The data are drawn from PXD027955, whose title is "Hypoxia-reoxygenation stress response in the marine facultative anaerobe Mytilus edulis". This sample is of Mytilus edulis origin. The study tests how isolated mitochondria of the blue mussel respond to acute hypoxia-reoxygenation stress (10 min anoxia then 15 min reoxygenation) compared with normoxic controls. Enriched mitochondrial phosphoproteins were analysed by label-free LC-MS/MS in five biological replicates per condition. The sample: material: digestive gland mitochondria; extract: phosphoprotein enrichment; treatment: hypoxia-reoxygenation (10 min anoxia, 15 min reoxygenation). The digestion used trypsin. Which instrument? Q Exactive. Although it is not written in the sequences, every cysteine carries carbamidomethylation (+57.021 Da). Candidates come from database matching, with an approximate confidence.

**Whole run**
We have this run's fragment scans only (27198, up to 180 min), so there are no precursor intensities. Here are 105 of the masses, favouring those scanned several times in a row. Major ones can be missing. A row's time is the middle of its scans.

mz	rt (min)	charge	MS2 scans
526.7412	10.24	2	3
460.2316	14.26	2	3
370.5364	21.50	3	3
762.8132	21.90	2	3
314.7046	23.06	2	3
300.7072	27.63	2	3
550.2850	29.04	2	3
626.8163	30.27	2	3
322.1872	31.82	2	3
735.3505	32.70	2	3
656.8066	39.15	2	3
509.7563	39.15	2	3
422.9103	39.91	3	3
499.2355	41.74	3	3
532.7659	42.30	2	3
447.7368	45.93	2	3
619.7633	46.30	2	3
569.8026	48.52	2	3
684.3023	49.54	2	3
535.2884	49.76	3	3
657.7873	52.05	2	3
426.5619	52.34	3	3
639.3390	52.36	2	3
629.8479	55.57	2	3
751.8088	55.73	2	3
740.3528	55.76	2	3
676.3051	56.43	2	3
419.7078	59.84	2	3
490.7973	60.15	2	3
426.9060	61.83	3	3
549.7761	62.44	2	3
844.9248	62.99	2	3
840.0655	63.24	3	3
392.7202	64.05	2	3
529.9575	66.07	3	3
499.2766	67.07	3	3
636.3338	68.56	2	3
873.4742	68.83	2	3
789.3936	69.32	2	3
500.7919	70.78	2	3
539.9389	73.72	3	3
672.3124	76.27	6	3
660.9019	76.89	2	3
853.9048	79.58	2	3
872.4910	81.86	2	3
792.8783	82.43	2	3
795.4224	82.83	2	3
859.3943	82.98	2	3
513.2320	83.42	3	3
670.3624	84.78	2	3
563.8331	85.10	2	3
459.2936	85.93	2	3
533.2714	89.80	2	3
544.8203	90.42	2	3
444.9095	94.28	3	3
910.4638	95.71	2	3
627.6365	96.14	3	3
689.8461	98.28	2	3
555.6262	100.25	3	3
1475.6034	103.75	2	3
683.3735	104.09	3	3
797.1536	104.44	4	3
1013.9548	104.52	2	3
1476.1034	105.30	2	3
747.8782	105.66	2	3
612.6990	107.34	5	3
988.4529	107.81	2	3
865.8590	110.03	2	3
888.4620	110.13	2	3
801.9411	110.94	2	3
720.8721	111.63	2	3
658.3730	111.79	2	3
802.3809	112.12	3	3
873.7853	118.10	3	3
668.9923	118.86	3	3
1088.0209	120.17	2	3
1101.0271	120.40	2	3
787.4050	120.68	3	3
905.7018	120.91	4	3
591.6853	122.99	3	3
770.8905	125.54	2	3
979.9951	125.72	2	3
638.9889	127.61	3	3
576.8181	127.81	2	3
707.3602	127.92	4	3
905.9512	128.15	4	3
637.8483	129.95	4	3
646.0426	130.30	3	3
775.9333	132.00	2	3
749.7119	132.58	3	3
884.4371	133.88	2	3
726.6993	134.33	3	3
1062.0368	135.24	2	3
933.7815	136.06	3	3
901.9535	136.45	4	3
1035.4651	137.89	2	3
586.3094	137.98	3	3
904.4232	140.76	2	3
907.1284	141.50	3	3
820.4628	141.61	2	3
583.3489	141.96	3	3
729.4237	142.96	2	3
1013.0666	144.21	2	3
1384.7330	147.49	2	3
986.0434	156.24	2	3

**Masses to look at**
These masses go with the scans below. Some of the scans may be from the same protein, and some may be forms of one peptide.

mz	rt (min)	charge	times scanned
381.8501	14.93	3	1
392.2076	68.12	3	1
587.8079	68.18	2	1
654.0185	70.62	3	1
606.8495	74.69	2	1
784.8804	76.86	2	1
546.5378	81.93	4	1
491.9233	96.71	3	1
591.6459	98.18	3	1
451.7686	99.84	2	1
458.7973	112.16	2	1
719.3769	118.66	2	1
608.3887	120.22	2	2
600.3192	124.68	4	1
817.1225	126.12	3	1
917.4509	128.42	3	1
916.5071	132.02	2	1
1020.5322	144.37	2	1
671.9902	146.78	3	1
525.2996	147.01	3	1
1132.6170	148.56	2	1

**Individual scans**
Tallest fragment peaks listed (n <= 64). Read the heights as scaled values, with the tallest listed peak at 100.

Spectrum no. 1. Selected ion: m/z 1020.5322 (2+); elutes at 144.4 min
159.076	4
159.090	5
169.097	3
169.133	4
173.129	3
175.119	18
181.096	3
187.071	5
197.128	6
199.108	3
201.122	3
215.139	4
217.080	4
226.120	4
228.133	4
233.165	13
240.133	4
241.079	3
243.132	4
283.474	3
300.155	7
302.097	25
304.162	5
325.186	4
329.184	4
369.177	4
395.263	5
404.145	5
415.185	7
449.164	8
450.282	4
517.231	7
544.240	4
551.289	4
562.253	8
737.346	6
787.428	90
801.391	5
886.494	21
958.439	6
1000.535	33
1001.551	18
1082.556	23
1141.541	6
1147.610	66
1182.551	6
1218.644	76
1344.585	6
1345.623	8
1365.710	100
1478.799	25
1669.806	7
Candidates, best first:
- LFDGEIFAFNVPVSETVR (0.90)
Fragment annotation: GE-CO internal (159.076); VP-CO internal (169.133); TV-CO internal (173.129); y1 (175.119); GE internal (187.071); VP internal (197.128); TV internal (201.122); EI-CO internal (215.139); SE internal (217.080); a2 (233.165); EI internal (243.132); GEI internal (300.155); DGE internal (302.097); DGEI internal (415.185); FDGE internal (449.164); b5-H2O (544.240); b5 (562.253); y7 (787.428); y8 (886.494); y9 (1000.535); y10 (1147.610); y11 (1218.644); y12 (1365.710); y13 (1478.799)

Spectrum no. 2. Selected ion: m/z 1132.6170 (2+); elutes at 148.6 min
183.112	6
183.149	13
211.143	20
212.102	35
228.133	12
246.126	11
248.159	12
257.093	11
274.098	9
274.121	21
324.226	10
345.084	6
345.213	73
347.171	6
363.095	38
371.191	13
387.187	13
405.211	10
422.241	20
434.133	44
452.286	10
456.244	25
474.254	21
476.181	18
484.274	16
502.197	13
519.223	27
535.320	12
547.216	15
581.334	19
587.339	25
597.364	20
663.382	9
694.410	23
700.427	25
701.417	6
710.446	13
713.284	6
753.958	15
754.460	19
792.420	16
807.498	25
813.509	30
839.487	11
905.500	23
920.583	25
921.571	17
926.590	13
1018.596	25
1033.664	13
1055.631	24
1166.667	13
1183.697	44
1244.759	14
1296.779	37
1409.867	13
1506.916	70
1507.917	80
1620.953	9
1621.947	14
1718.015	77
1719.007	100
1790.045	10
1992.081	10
Candidates, best first:
- LCSDAPNPLIQEILLLEPTK (0.99)
Fragment annotation: PL-CO internal (183.149); PL internal (211.143); PN internal (212.102); a2 (246.126); y2 (248.159); b2 (274.121); PLI internal (324.226); CSD-H2O internal (345.084); y3 (345.213); CSD internal (363.095); IQE internal (371.191); PNPL internal (422.241); CSDA internal (434.133); PLIQ internal (452.286); y4-H2O (456.244); y4 (474.254); b4 (476.181); LIQE internal (484.274); a5 (519.223); PNPLI internal (535.320); b5 (547.216); y5 (587.339); PNPLIQ internal (663.382); PLIQEI internal (694.410); y6 (700.427); y13^2 (753.958); y13^2+i (754.460); y7 (813.509); y8 (926.590); y9 (1055.631); y10-NH3 (1166.667); y10 (1183.697); y11 (1296.779); y12 (1409.867); y13 (1506.916); y13+i (1507.917); y14 (1620.953); y14+i (1621.947); y15 (1718.015); y15+i (1719.007)

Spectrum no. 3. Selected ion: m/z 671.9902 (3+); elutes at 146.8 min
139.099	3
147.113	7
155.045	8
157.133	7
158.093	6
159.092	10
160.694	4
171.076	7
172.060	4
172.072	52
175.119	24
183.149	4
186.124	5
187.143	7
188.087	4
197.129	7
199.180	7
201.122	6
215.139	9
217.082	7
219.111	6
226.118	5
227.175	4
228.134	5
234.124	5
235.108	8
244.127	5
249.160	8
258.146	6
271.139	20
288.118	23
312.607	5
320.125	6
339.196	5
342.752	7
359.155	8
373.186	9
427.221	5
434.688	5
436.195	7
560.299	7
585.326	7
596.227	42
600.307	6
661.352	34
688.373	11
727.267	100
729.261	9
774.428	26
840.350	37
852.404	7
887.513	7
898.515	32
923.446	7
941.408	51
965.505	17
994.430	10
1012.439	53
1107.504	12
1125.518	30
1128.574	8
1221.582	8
Candidates, best first:
- GNVFATDAILATLMCCTR (0.99)
Fragment annotation: b2-NH3 (155.045); y1-NH3 (158.093); b2 (172.072); y1 (175.119); TL-CO internal (187.143); TL-H2O internal (197.129); IL-CO internal (199.180); TL internal (215.139); TD internal (217.082); FA internal (219.111); IL internal (227.175); b3 (271.139); ATD internal (288.118); ATDA internal (359.155); y3 (436.195); y4 (596.227); y5 (727.267); y6 (840.350); y7 (941.408); y8-H2O (994.430); y8 (1012.439); y9-H2O (1107.504); y9 (1125.518); y10-NH3 (1221.582)

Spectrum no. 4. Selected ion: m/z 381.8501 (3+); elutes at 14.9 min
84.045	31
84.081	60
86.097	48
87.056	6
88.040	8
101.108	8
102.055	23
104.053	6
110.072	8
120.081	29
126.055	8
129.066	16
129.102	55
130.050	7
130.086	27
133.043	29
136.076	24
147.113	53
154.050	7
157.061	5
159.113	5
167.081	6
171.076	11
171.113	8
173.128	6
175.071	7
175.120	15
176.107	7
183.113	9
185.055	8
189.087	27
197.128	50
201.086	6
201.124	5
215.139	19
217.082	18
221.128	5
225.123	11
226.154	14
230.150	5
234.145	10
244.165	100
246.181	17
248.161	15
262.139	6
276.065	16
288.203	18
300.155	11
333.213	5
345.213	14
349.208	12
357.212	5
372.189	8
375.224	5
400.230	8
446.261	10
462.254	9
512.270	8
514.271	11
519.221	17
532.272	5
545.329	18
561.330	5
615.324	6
Candidates, best first:
- NKEMEYTTK (0.90)
Fragment annotation: imm E-H2O (84.045); imm K-NH3 (84.081); a1 (87.056); imm K (101.108); imm E (102.055); imm M (104.053); y1-H2O (129.102); y1-NH3 (130.086); imm Y (136.076); y1 (147.113); y2-H2O (230.150); y2 (248.161); y3 (349.208); b3 (372.189); y4 (512.270)

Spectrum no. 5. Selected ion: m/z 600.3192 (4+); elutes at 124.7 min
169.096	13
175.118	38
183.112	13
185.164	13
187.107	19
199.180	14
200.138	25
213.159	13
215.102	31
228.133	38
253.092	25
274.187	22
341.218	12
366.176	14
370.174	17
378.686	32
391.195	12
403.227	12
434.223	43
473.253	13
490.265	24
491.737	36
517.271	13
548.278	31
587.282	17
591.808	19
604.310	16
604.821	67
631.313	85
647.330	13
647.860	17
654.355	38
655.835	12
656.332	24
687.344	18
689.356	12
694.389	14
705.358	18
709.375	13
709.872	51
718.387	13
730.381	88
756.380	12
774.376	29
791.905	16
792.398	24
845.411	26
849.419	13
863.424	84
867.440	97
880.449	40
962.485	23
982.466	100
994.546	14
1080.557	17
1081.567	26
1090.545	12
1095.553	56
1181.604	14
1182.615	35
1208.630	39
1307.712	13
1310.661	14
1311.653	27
Candidates, best first: not identified

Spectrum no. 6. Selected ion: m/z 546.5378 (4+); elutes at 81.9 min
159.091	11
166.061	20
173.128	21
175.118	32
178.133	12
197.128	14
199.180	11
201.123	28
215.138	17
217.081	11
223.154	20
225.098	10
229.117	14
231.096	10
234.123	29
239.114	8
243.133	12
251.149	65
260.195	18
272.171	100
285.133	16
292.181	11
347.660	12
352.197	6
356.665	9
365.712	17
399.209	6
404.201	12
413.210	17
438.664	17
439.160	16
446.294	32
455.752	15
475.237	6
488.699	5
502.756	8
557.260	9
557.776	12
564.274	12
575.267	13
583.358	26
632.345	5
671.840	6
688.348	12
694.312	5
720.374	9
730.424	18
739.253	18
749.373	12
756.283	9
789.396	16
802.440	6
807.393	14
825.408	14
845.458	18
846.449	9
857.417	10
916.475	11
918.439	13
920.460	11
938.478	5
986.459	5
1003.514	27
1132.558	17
Candidates, best first:
- LHTETKDIIESADFHSVLK (0.99)
Fragment annotation: y4-NH3^2 (215.138); a2 (223.154); b2 (251.149); y2 (260.195); y5^2 (292.181); b3 (352.197); y6^2 (365.712); b7-H2O^2 (404.201); b7^2 (413.210); y4 (446.294); y10-H2O^2 (557.776); b5-H2O (564.274); y5 (583.358); y6 (730.424); b7-H2O (807.393); b7 (825.408); y7 (845.458); y8 (916.475); b8 (938.478); y9 (1003.514); y10 (1132.558)

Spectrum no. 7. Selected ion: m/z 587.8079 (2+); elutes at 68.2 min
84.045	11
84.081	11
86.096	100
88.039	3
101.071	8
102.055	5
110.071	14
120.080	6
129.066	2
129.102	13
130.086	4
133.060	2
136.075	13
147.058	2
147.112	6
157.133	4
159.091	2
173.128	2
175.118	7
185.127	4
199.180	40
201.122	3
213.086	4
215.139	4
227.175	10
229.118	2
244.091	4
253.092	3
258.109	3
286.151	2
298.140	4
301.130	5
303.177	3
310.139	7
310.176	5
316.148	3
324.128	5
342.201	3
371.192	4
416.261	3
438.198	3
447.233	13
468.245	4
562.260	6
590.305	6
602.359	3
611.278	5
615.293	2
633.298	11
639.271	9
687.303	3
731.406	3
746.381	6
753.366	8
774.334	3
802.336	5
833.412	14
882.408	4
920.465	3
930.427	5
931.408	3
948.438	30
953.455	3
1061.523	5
Candidates, best first:
- LLDSLADHYK (0.99)
Fragment annotation: imm K-NH3 (84.081); imm L/I (86.096); imm D (88.039); imm H (110.071); y1-H2O (129.102); y1-NH3 (130.086); imm Y (136.075); y1 (147.112); LA-CO internal (157.133); SL-CO internal (173.128); LA internal (185.127); a2 (199.180); SL internal (201.122); b2 (227.175); LD internal (229.118); DH internal (253.092); LDS-H2O internal (298.140); HY internal (301.130); y2 (310.176); LDS internal (316.148); ADH internal (324.128); b3 (342.201); y3 (447.233); y4 (562.260); y5 (633.298); y6 (746.381); y7 (833.412); y8-H2O (930.427); y8-NH3 (931.408); y8 (948.438); y9 (1061.523)

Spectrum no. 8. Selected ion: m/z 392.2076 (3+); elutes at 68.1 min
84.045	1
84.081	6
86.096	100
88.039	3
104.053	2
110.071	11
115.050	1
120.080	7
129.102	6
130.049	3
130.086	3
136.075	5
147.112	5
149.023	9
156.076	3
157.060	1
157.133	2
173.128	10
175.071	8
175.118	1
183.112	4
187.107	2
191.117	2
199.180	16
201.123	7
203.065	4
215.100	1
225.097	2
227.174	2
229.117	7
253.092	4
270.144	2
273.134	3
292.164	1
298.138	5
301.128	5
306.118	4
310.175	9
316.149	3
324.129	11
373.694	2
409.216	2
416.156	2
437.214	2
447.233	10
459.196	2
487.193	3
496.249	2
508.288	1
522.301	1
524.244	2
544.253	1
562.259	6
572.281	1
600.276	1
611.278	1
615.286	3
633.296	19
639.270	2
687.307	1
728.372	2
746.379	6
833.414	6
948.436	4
Same neutral mass as scan 7, at another charge and at about the same time. The peaks in common include that scan's y1, y2, y3, y4, y5, y6, y7 and y8.
Candidates, best first:
- LLDSLADHYK (0.99)
Fragment annotation: imm K-NH3 (84.081); imm L/I (86.096); imm D (88.039); imm H (110.071); y1-H2O (129.102); y1-NH3 (130.086); imm Y (136.075); y1 (147.112); SL-CO internal (173.128); DS-CO internal (175.071); SL-H2O internal (183.112); a2 (199.180); SL internal (201.123); DS internal (203.065); DH-CO internal (225.097); b2 (227.174); LD internal (229.117); DH internal (253.092); HY-CO internal (273.134); y2-H2O (292.164); LDS-H2O internal (298.138); HY internal (301.128); y2 (310.175); LDS internal (316.149); ADH internal (324.129); y6^2 (373.694); DHY internal (416.156); LADH internal (437.214); y3 (447.233); ADHY internal (487.193); y4-H2O (544.253); y4 (562.259); y5-H2O (615.286); y5 (633.296); b7 (728.372); y6 (746.379); y7 (833.414); y8 (948.436)

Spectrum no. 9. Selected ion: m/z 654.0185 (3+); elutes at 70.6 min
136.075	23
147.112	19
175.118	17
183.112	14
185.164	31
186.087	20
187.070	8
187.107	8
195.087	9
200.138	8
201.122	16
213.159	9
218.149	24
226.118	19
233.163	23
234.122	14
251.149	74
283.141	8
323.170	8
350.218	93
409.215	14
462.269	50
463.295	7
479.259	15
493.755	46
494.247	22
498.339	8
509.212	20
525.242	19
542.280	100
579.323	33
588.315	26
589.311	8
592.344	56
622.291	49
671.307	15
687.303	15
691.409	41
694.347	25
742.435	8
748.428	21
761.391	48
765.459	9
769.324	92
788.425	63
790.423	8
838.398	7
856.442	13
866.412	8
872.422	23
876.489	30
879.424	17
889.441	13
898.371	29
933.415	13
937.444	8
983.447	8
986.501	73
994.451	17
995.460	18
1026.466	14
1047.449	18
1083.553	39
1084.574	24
Candidates, best first: no reliable match
Some peaks fit a peptide that may have been co-isolated: LHVIEVGQPPQGNQPFAK [z=3] - y1 (147.112); y2 (218.149); b2 (251.149); b3 (350.218); y4 (462.269); b5 (592.344); b6 (691.409); y7 (761.391); b8 (876.489); y9 (986.501); y10 (1083.553)

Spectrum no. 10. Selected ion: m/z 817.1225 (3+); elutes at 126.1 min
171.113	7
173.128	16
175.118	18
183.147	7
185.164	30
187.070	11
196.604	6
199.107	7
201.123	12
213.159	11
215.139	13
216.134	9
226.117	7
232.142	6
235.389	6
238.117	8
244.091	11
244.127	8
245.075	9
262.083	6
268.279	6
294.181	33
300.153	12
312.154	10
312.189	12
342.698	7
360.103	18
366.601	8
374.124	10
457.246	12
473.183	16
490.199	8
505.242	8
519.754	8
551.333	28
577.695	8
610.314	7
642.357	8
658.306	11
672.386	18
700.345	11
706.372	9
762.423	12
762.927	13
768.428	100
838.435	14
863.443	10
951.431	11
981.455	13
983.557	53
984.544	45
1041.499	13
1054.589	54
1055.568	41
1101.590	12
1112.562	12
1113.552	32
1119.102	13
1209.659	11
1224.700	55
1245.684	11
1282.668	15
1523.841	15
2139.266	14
Candidates, best first: none found

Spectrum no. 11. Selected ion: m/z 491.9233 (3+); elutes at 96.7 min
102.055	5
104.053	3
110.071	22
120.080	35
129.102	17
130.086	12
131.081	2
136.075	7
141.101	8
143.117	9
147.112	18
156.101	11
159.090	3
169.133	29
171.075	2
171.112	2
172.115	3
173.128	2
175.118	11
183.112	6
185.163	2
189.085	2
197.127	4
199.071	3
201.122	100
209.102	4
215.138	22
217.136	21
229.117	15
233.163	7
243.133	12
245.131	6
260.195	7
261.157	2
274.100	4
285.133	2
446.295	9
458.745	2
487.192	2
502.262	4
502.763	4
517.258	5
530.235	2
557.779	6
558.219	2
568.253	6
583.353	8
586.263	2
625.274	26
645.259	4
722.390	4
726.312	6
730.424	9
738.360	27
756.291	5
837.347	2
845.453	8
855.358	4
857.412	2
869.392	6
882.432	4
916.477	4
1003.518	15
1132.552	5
Compared with scan 6, this peptide measures about 709.37 Da lighter. Shared peaks include scan 6's y2, y4, y5, y6, y7, y8, y9 and y10.
Candidates, best first:
- DIIESADFHSVLK (0.99)
Fragment annotation: imm E (102.055); imm H (110.071); imm F (120.080); y1-H2O (129.102); y1-NH3 (130.086); y1 (147.112); a2 (201.122); y4-NH3^2 (215.138); b2 (229.117); IE internal (243.133); y2 (260.195); SAD internal (274.100); FH internal (285.133); y4 (446.295); y8^2 (458.745); DFHS internal (487.192); y9^2 (502.262); y9^2+i (502.763); y10-H2O^2 (557.779); y5 (583.353); y6 (730.424); y7 (845.453); y8 (916.477); y9 (1003.518); y10 (1132.552)

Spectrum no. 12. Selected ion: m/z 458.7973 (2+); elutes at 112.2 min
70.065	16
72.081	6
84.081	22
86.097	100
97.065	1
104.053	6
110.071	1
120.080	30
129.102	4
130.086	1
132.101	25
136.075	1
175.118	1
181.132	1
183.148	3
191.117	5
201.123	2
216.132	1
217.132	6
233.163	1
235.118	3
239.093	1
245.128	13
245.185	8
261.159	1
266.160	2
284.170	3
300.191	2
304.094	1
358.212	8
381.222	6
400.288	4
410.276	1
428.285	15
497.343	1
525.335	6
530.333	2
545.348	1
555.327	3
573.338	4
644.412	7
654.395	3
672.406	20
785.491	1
Candidates, best first:
- KSIVPFLL (0.99)
Fragment annotation: imm P (70.065); imm V (72.081); imm K-NH3 (84.081); imm L/I (86.097); imm F (120.080); y1 (132.101); SI internal (201.123); b2 (216.132); PF-CO internal (217.132); FL-CO internal (233.163); PF internal (245.128); y2 (245.185); FL internal (261.159); SIV internal (300.191); PFL internal (358.212); a4 (400.288); b4-H2O (410.276); b4 (428.285); a5 (497.343); b5 (525.335); a6 (644.412); b6-H2O (654.395); b6 (672.406); b7 (785.491)

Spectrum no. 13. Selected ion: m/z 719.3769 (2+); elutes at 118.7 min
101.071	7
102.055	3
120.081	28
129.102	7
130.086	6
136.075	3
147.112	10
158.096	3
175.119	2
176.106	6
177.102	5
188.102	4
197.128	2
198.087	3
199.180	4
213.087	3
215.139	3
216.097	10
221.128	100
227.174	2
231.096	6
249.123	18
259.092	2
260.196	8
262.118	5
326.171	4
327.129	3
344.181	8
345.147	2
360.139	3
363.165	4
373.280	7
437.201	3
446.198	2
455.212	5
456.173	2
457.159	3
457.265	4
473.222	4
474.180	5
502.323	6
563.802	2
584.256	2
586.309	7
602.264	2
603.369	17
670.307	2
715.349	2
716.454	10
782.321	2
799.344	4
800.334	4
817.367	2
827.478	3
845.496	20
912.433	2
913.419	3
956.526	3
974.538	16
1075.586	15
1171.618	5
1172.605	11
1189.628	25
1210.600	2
Candidates, best first:
- TFNTEEITELLK (0.99)
Fragment annotation: imm E (102.055); imm F (120.081); y1-H2O (129.102); y1-NH3 (130.086); y1 (147.112); NT-CO internal (188.102); IT-H2O internal (197.128); NT-H2O internal (198.087); LL-CO internal (199.180); TE-H2O internal (213.087); IT internal (215.139); NT internal (216.097); a2 (221.128); LL internal (227.174); TE internal (231.096); b2 (249.123); EE internal (259.092); y2 (260.196); FN internal (262.118); EIT-H2O internal (326.171); EIT internal (344.181); TEE internal (360.139); b3 (363.165); y3 (373.280); b4-H2O (446.198); ITEL internal (457.265); TEEI internal (473.222); NTEE internal (474.180); y4 (502.323); y10-H2O^2 (586.309); y5 (603.369); y6 (716.454); b7-H2O (817.367); y7-H2O (827.478); y7 (845.496); y8-H2O (956.526); y8 (974.538); y9 (1075.586); y10-H2O (1171.618); y10-NH3 (1172.605); y10 (1189.628)

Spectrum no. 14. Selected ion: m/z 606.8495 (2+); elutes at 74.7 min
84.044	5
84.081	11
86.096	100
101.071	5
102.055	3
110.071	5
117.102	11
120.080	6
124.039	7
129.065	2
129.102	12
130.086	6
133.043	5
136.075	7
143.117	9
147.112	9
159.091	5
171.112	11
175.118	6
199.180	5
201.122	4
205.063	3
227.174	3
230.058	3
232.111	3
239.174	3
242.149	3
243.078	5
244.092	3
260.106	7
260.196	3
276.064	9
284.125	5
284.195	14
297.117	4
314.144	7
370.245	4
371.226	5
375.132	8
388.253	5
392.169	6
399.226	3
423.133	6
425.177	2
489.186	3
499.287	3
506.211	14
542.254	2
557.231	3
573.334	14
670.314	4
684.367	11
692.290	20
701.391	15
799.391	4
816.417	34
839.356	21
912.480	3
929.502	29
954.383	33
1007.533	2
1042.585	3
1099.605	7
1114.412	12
Candidates, best first:
- LGILDQGQQIK (0.99)
Fragment annotation: imm Q-NH3 (84.044); imm K-NH3 (84.081); imm L/I (86.096); imm Q (101.071); y1-H2O (129.102); y1-NH3 (130.086); a2 (143.117); y1 (147.112); b2 (171.112); IL-CO internal (199.180); IL internal (227.174); QI internal (242.149); DQ internal (244.092); y2 (260.196); b3 (284.195); QGQ internal (314.144); y3-H2O (370.245); y3-NH3 (371.226); y3 (388.253); y4-NH3 (499.287); y5 (573.334); y6-NH3 (684.367); y6 (701.391); y7-NH3 (799.391); y7 (816.417); y8-NH3 (912.480); y8 (929.502); y9 (1042.585); y10 (1099.605)

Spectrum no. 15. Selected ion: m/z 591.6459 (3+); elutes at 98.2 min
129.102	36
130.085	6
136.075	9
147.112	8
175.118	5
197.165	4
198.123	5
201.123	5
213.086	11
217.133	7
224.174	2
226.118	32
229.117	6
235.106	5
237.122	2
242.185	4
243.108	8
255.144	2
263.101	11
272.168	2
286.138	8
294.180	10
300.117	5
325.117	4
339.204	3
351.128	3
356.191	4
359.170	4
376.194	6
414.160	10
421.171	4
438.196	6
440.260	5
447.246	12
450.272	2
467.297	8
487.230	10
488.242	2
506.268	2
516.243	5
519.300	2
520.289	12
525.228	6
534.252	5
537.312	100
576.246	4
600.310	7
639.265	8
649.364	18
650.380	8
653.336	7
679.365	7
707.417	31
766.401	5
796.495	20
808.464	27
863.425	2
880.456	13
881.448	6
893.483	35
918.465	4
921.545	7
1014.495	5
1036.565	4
Candidates, best first:
- KIPQPDSNPFNQLFK (0.99)
Fragment annotation: y1-H2O (129.102); y1-NH3 (130.085); y1 (147.112); b2-H2O (224.174); b2 (242.185); y2 (294.180); PDS internal (300.117); IPQ internal (339.204); NQL internal (356.191); NPF internal (359.170); PDSN internal (414.160); PQPD internal (438.196); y7^2 (447.246); b4-NH3 (450.272); b4 (467.297); PFNQ internal (487.230); PQPDS internal (525.228); PFNQL internal (600.310); y5 (649.364); b7 (766.401); b8-NH3 (863.425); y7 (893.483)
Looks chimeric with: FDLTGIPPAPR [z=2] - y1 (175.118); b2 (263.101); y2 (272.168); y4 (440.260); b5 (534.252); y5 (537.312); y7 (707.417); y8 (808.464); y9 (921.545)

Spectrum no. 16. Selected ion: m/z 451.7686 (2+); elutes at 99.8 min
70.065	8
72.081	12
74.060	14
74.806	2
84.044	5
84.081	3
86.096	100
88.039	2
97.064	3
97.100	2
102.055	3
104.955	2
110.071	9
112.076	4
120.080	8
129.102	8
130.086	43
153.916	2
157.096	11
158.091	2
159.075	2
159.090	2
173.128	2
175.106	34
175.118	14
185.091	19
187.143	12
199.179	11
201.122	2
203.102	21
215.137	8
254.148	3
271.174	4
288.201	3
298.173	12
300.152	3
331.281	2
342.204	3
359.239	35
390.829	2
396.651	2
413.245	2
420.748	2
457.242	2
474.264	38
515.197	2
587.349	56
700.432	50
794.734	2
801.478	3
Candidates, best first:
- TTLLDALR (0.99)
Fragment annotation: a1 (74.060); imm L/I (86.096); imm D (88.039); y1-NH3 (158.091); a2 (175.106); y1 (175.118); b2-H2O (185.091); TL-CO internal (187.143); b2 (203.102); TL internal (215.137); y2-NH3 (271.174); y2 (288.201); b3-H2O (298.173); LDA internal (300.152); y6-NH3^2 (342.204); y3 (359.239); y4-NH3 (457.242); y4 (474.264); y5 (587.349); y6 (700.432); y7 (801.478)

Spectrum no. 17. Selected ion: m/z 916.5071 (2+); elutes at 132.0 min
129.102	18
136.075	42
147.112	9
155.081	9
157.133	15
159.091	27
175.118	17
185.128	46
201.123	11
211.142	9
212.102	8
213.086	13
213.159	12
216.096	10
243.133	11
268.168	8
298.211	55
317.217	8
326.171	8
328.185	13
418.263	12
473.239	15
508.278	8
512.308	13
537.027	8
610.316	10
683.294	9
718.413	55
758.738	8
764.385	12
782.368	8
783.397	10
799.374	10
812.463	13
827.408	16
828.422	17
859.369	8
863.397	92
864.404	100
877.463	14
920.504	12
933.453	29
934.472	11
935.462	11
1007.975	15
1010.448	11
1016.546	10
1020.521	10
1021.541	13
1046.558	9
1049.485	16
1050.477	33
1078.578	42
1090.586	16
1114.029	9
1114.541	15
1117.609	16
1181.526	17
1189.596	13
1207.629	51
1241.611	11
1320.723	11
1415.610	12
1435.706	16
Candidates, best first:
- ALIVDIEGTTTPIDFVK (0.99)
Fragment annotation: y1-H2O (129.102); y1 (147.112); a2 (157.133); b2 (185.128); b3 (298.211); PID internal (326.171); IVD internal (328.185); PIDF internal (473.239); y4 (508.278); b5 (512.308); y6 (718.413); y8 (920.504); y9 (1021.541); y10 (1078.578); y11-H2O (1189.596); y11 (1207.629); y12 (1320.723); y13 (1435.706)

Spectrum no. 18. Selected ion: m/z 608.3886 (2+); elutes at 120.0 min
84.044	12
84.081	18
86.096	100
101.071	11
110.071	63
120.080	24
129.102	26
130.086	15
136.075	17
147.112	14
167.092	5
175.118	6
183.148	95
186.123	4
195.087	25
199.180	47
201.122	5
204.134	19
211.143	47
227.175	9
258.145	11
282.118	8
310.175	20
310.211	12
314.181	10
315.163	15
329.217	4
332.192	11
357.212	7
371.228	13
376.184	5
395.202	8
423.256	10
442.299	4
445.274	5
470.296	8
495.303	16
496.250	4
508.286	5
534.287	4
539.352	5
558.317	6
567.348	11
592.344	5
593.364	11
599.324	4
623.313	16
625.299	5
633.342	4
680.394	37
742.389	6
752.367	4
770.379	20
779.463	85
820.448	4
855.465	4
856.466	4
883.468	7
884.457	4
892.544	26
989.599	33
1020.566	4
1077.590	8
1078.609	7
Candidates, best first:
- LIPIVSGLLYK (0.99)
Fragment annotation: imm K-NH3 (84.081); imm L/I (86.096); y1-H2O (129.102); y1-NH3 (130.086); imm Y (136.075); y1 (147.112); IP-CO internal (183.148); a2 (199.180); IP internal (211.143); b2 (227.175); SGL internal (258.145); y2 (310.175); PIV internal (310.211); y6-NH3^2 (332.192); IVSG internal (357.212); SGLL internal (371.228); y3 (423.256); y9^2 (495.303); PIVSGL internal (567.348); y5 (593.364); y6 (680.394); y7 (779.463); y8 (892.544); y9 (989.599)
Looks chimeric with: HGSLLDFLQGK [z=2] - b2 (195.087); y2 (204.134); b3 (282.118); b4 (395.202); y4 (445.274); b5 (508.286); y5 (592.344); b6 (623.313); b7 (770.379); y7 (820.448); b8 (883.468); y9 (1020.566); y10 (1077.590)

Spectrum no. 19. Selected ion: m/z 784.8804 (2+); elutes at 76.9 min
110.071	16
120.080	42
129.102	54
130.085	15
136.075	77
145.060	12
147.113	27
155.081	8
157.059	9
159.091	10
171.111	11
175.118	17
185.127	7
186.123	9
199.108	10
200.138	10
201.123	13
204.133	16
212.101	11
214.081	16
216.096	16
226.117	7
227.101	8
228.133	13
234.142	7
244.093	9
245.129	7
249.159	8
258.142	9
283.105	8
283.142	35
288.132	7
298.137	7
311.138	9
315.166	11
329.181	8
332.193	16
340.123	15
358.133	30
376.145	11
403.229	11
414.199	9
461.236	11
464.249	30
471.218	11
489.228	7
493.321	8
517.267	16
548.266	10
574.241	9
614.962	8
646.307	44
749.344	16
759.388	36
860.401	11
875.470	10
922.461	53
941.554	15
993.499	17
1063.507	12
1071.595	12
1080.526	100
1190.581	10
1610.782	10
Candidates, best first:
- SGSSGISAYLENAQGK (0.99)
Fragment annotation: y1-H2O (129.102); y1-NH3 (130.085); imm Y (136.075); b2 (145.060); y1 (147.113); GI internal (171.111); y2-H2O (186.123); IS internal (201.123); y2 (204.133); b3-H2O (214.081); EN-CO internal (216.096); EN internal (244.093); SGI internal (258.142); y3-NH3 (315.166); GISA internal (329.181); y3 (332.193); b5-H2O (358.133); b5 (376.145); y4 (403.229); a6 (461.236); b6-H2O (471.218); b6 (489.228); y5 (517.267); y6 (646.307); y7 (759.388); y8 (922.461); y9 (993.499); y10-NH3 (1063.507); y10 (1080.526)

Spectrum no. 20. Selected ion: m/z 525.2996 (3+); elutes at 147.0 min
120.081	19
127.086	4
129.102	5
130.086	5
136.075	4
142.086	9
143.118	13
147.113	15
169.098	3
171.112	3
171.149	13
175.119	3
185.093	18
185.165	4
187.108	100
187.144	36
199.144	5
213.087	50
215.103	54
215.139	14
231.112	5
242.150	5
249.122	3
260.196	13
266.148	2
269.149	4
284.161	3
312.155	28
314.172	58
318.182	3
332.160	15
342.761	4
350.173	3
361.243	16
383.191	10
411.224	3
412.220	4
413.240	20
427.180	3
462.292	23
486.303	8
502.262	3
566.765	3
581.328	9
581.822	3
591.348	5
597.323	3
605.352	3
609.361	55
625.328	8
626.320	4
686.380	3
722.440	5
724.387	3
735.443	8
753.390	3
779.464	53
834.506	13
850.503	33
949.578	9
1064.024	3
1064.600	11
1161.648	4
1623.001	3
Candidates, best first:
- DVVVPDVAGIFTTLK (0.99)
Fragment annotation: imm F (120.081); y1-H2O (129.102); y1-NH3 (130.086); VA-CO internal (143.118); y1 (147.113); VA internal (171.112); VV-CO internal (171.149); PD-CO internal (185.093); a2 (187.108); TL-CO internal (187.144); VV internal (199.144); PD internal (213.087); b2 (215.103); TL internal (215.139); FT-H2O internal (231.112); AGI internal (242.150); FT internal (249.122); y2 (260.196); VPD internal (312.155); b3 (314.172); GIF internal (318.182); FTT-H2O internal (332.160); FTT internal (350.173); y3 (361.243); PDVA internal (383.191); VVPD internal (411.224); b4 (413.240); y4 (462.292); y11^2 (581.328); y5-H2O (591.348); y5 (609.361); y6 (722.440); b7 (724.387); y7 (779.464); y8 (850.503); y9 (949.578); y10 (1064.600); y11 (1161.648)

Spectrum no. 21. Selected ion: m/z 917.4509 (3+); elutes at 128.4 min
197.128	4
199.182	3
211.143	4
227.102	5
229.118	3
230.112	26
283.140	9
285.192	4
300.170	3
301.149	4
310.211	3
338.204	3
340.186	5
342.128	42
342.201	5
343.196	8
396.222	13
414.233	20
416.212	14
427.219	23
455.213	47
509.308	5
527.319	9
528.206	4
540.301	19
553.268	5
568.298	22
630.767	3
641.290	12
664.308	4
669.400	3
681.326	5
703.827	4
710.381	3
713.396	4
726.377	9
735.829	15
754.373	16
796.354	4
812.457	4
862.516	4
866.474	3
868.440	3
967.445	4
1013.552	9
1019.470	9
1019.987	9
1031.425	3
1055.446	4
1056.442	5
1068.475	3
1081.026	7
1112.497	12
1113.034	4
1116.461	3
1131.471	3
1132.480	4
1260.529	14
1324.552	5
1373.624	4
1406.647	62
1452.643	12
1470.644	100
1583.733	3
Candidates, best first:
- LATQIWPEDLIPLETSM(+15.99)DQHGPDK (0.99)
Fragment annotation: ATQ-H2O internal (283.140); ATQ internal (301.149); PLE internal (340.186); PED internal (342.128); DLI internal (342.201); TQI internal (343.196); b4-H2O (396.222); b4 (414.233); y4 (416.212); PEDL internal (455.213); b5-H2O (509.308); b5 (527.319); WPED internal (528.206); y5 (553.268); PEDLI internal (568.298); y11^2 (630.767); y6-NH3 (664.308); y6 (681.326); y13-CH4SO^2 (703.827); b6 (713.396); y13^2 (735.829); y7 (796.354); y18^2 (1019.470); y19^2 (1112.497); y10 (1131.471); y10+i (1132.480); y11 (1260.529); y13-CH4SO (1406.647); y13-H2O (1452.643); y13 (1470.644); y14 (1583.733)

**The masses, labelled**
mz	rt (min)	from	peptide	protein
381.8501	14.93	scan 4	NKEMEYTTK	TMEM70 (A0A8S3SGC2)
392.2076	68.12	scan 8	LLDSLADHYK	Peroxisomal biogenesis factor 3 (A0A8S3QI41)
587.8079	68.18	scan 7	LLDSLADHYK	Peroxisomal biogenesis factor 3 (A0A8S3QI41)
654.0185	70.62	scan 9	no label	-
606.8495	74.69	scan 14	LGILDQGQQIK	Phosphatidylinositol-3-phosphatase SAC1 (A0A8S3UIQ5)
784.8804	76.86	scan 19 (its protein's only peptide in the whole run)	SGSSGISAYLENAQGK	GPR107 (A0A8S3TS72) (rests on one peptide)
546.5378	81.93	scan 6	LHTETKDIIESADFHSVLK	Peroxisomal biogenesis factor 3 (A0A8S3QI41)
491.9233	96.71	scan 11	DIIESADFHSVLK	Peroxisomal biogenesis factor 3 (A0A8S3QI41)
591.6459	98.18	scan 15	KIPQPDSNPFNQLFK	very-long-chain enoyl-CoA reductase (A0A8S3R6L9)
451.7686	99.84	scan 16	TTLLDALR	Translation initiation factor IF-2, mitochondrial (A0A8S3SB22)
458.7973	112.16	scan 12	KSIVPFLL	very-long-chain enoyl-CoA reductase (A0A8S3R6L9)
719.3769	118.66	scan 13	TFNTEEITELLK	Peroxisomal biogenesis factor 3 (A0A8S3QI41)
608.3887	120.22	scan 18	LIPIVSGLLYK	Peroxisomal biogenesis factor 3 (A0A8S3QI41)
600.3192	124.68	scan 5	no label	-
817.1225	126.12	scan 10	no label	-
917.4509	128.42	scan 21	LATQIWPEDLIPLETSM(+15.99)DQHGPDK	POLG (A0A8S3SLJ1)
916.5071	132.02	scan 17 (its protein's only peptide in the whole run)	ALIVDIEGTTTPIDFVK	Enolase-phosphatase E1 (A0A8S3UGB7) (rests on one peptide)
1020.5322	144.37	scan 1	LFDGEIFAFNVPVSETVR	Translation initiation factor IF-2, mitochondrial (A0A8S3SB22)
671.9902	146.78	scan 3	GNVFATDAILATLMCCTR	Eukaryotic translation initiation factor 3 subunit D (A0A8S3QU21)
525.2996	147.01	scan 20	DVVVPDVAGIFTTLK	TMEM70 (A0A8S3SGC2)
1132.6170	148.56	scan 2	LCSDAPNPLIQEILLLEPTK	Peroxisomal biogenesis factor 3 (A0A8S3QI41)

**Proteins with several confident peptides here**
- Scans 1 and 16: 2 peptides of Translation initiation factor IF-2, mitochondrial (MEDL_31636, A0A8S3SB22). These scans cover residues 162-169 and 559-576 of its 720 residues.
- Scans 2, 6, 7, 8, 11, 13 and 18: 6 peptides of Peroxisomal biogenesis factor 3 (MEDL_11337, A0A8S3QI41). These scans cover residues 85-96, 256-274, 284-293 and 314-344 of its 364 residues.
- Scans 4 and 20: 2 peptides of TMEM70 (MEDL_29735, A0A8S3SGC2). These scans cover residues 115-138 of its 182 residues.
- Scans 12 and 15: 2 peptides of very-long-chain enoyl-CoA reductase (MEDL_17053, A0A8S3R6L9). These scans cover residues 223-237 and 297-304 of its 304 residues.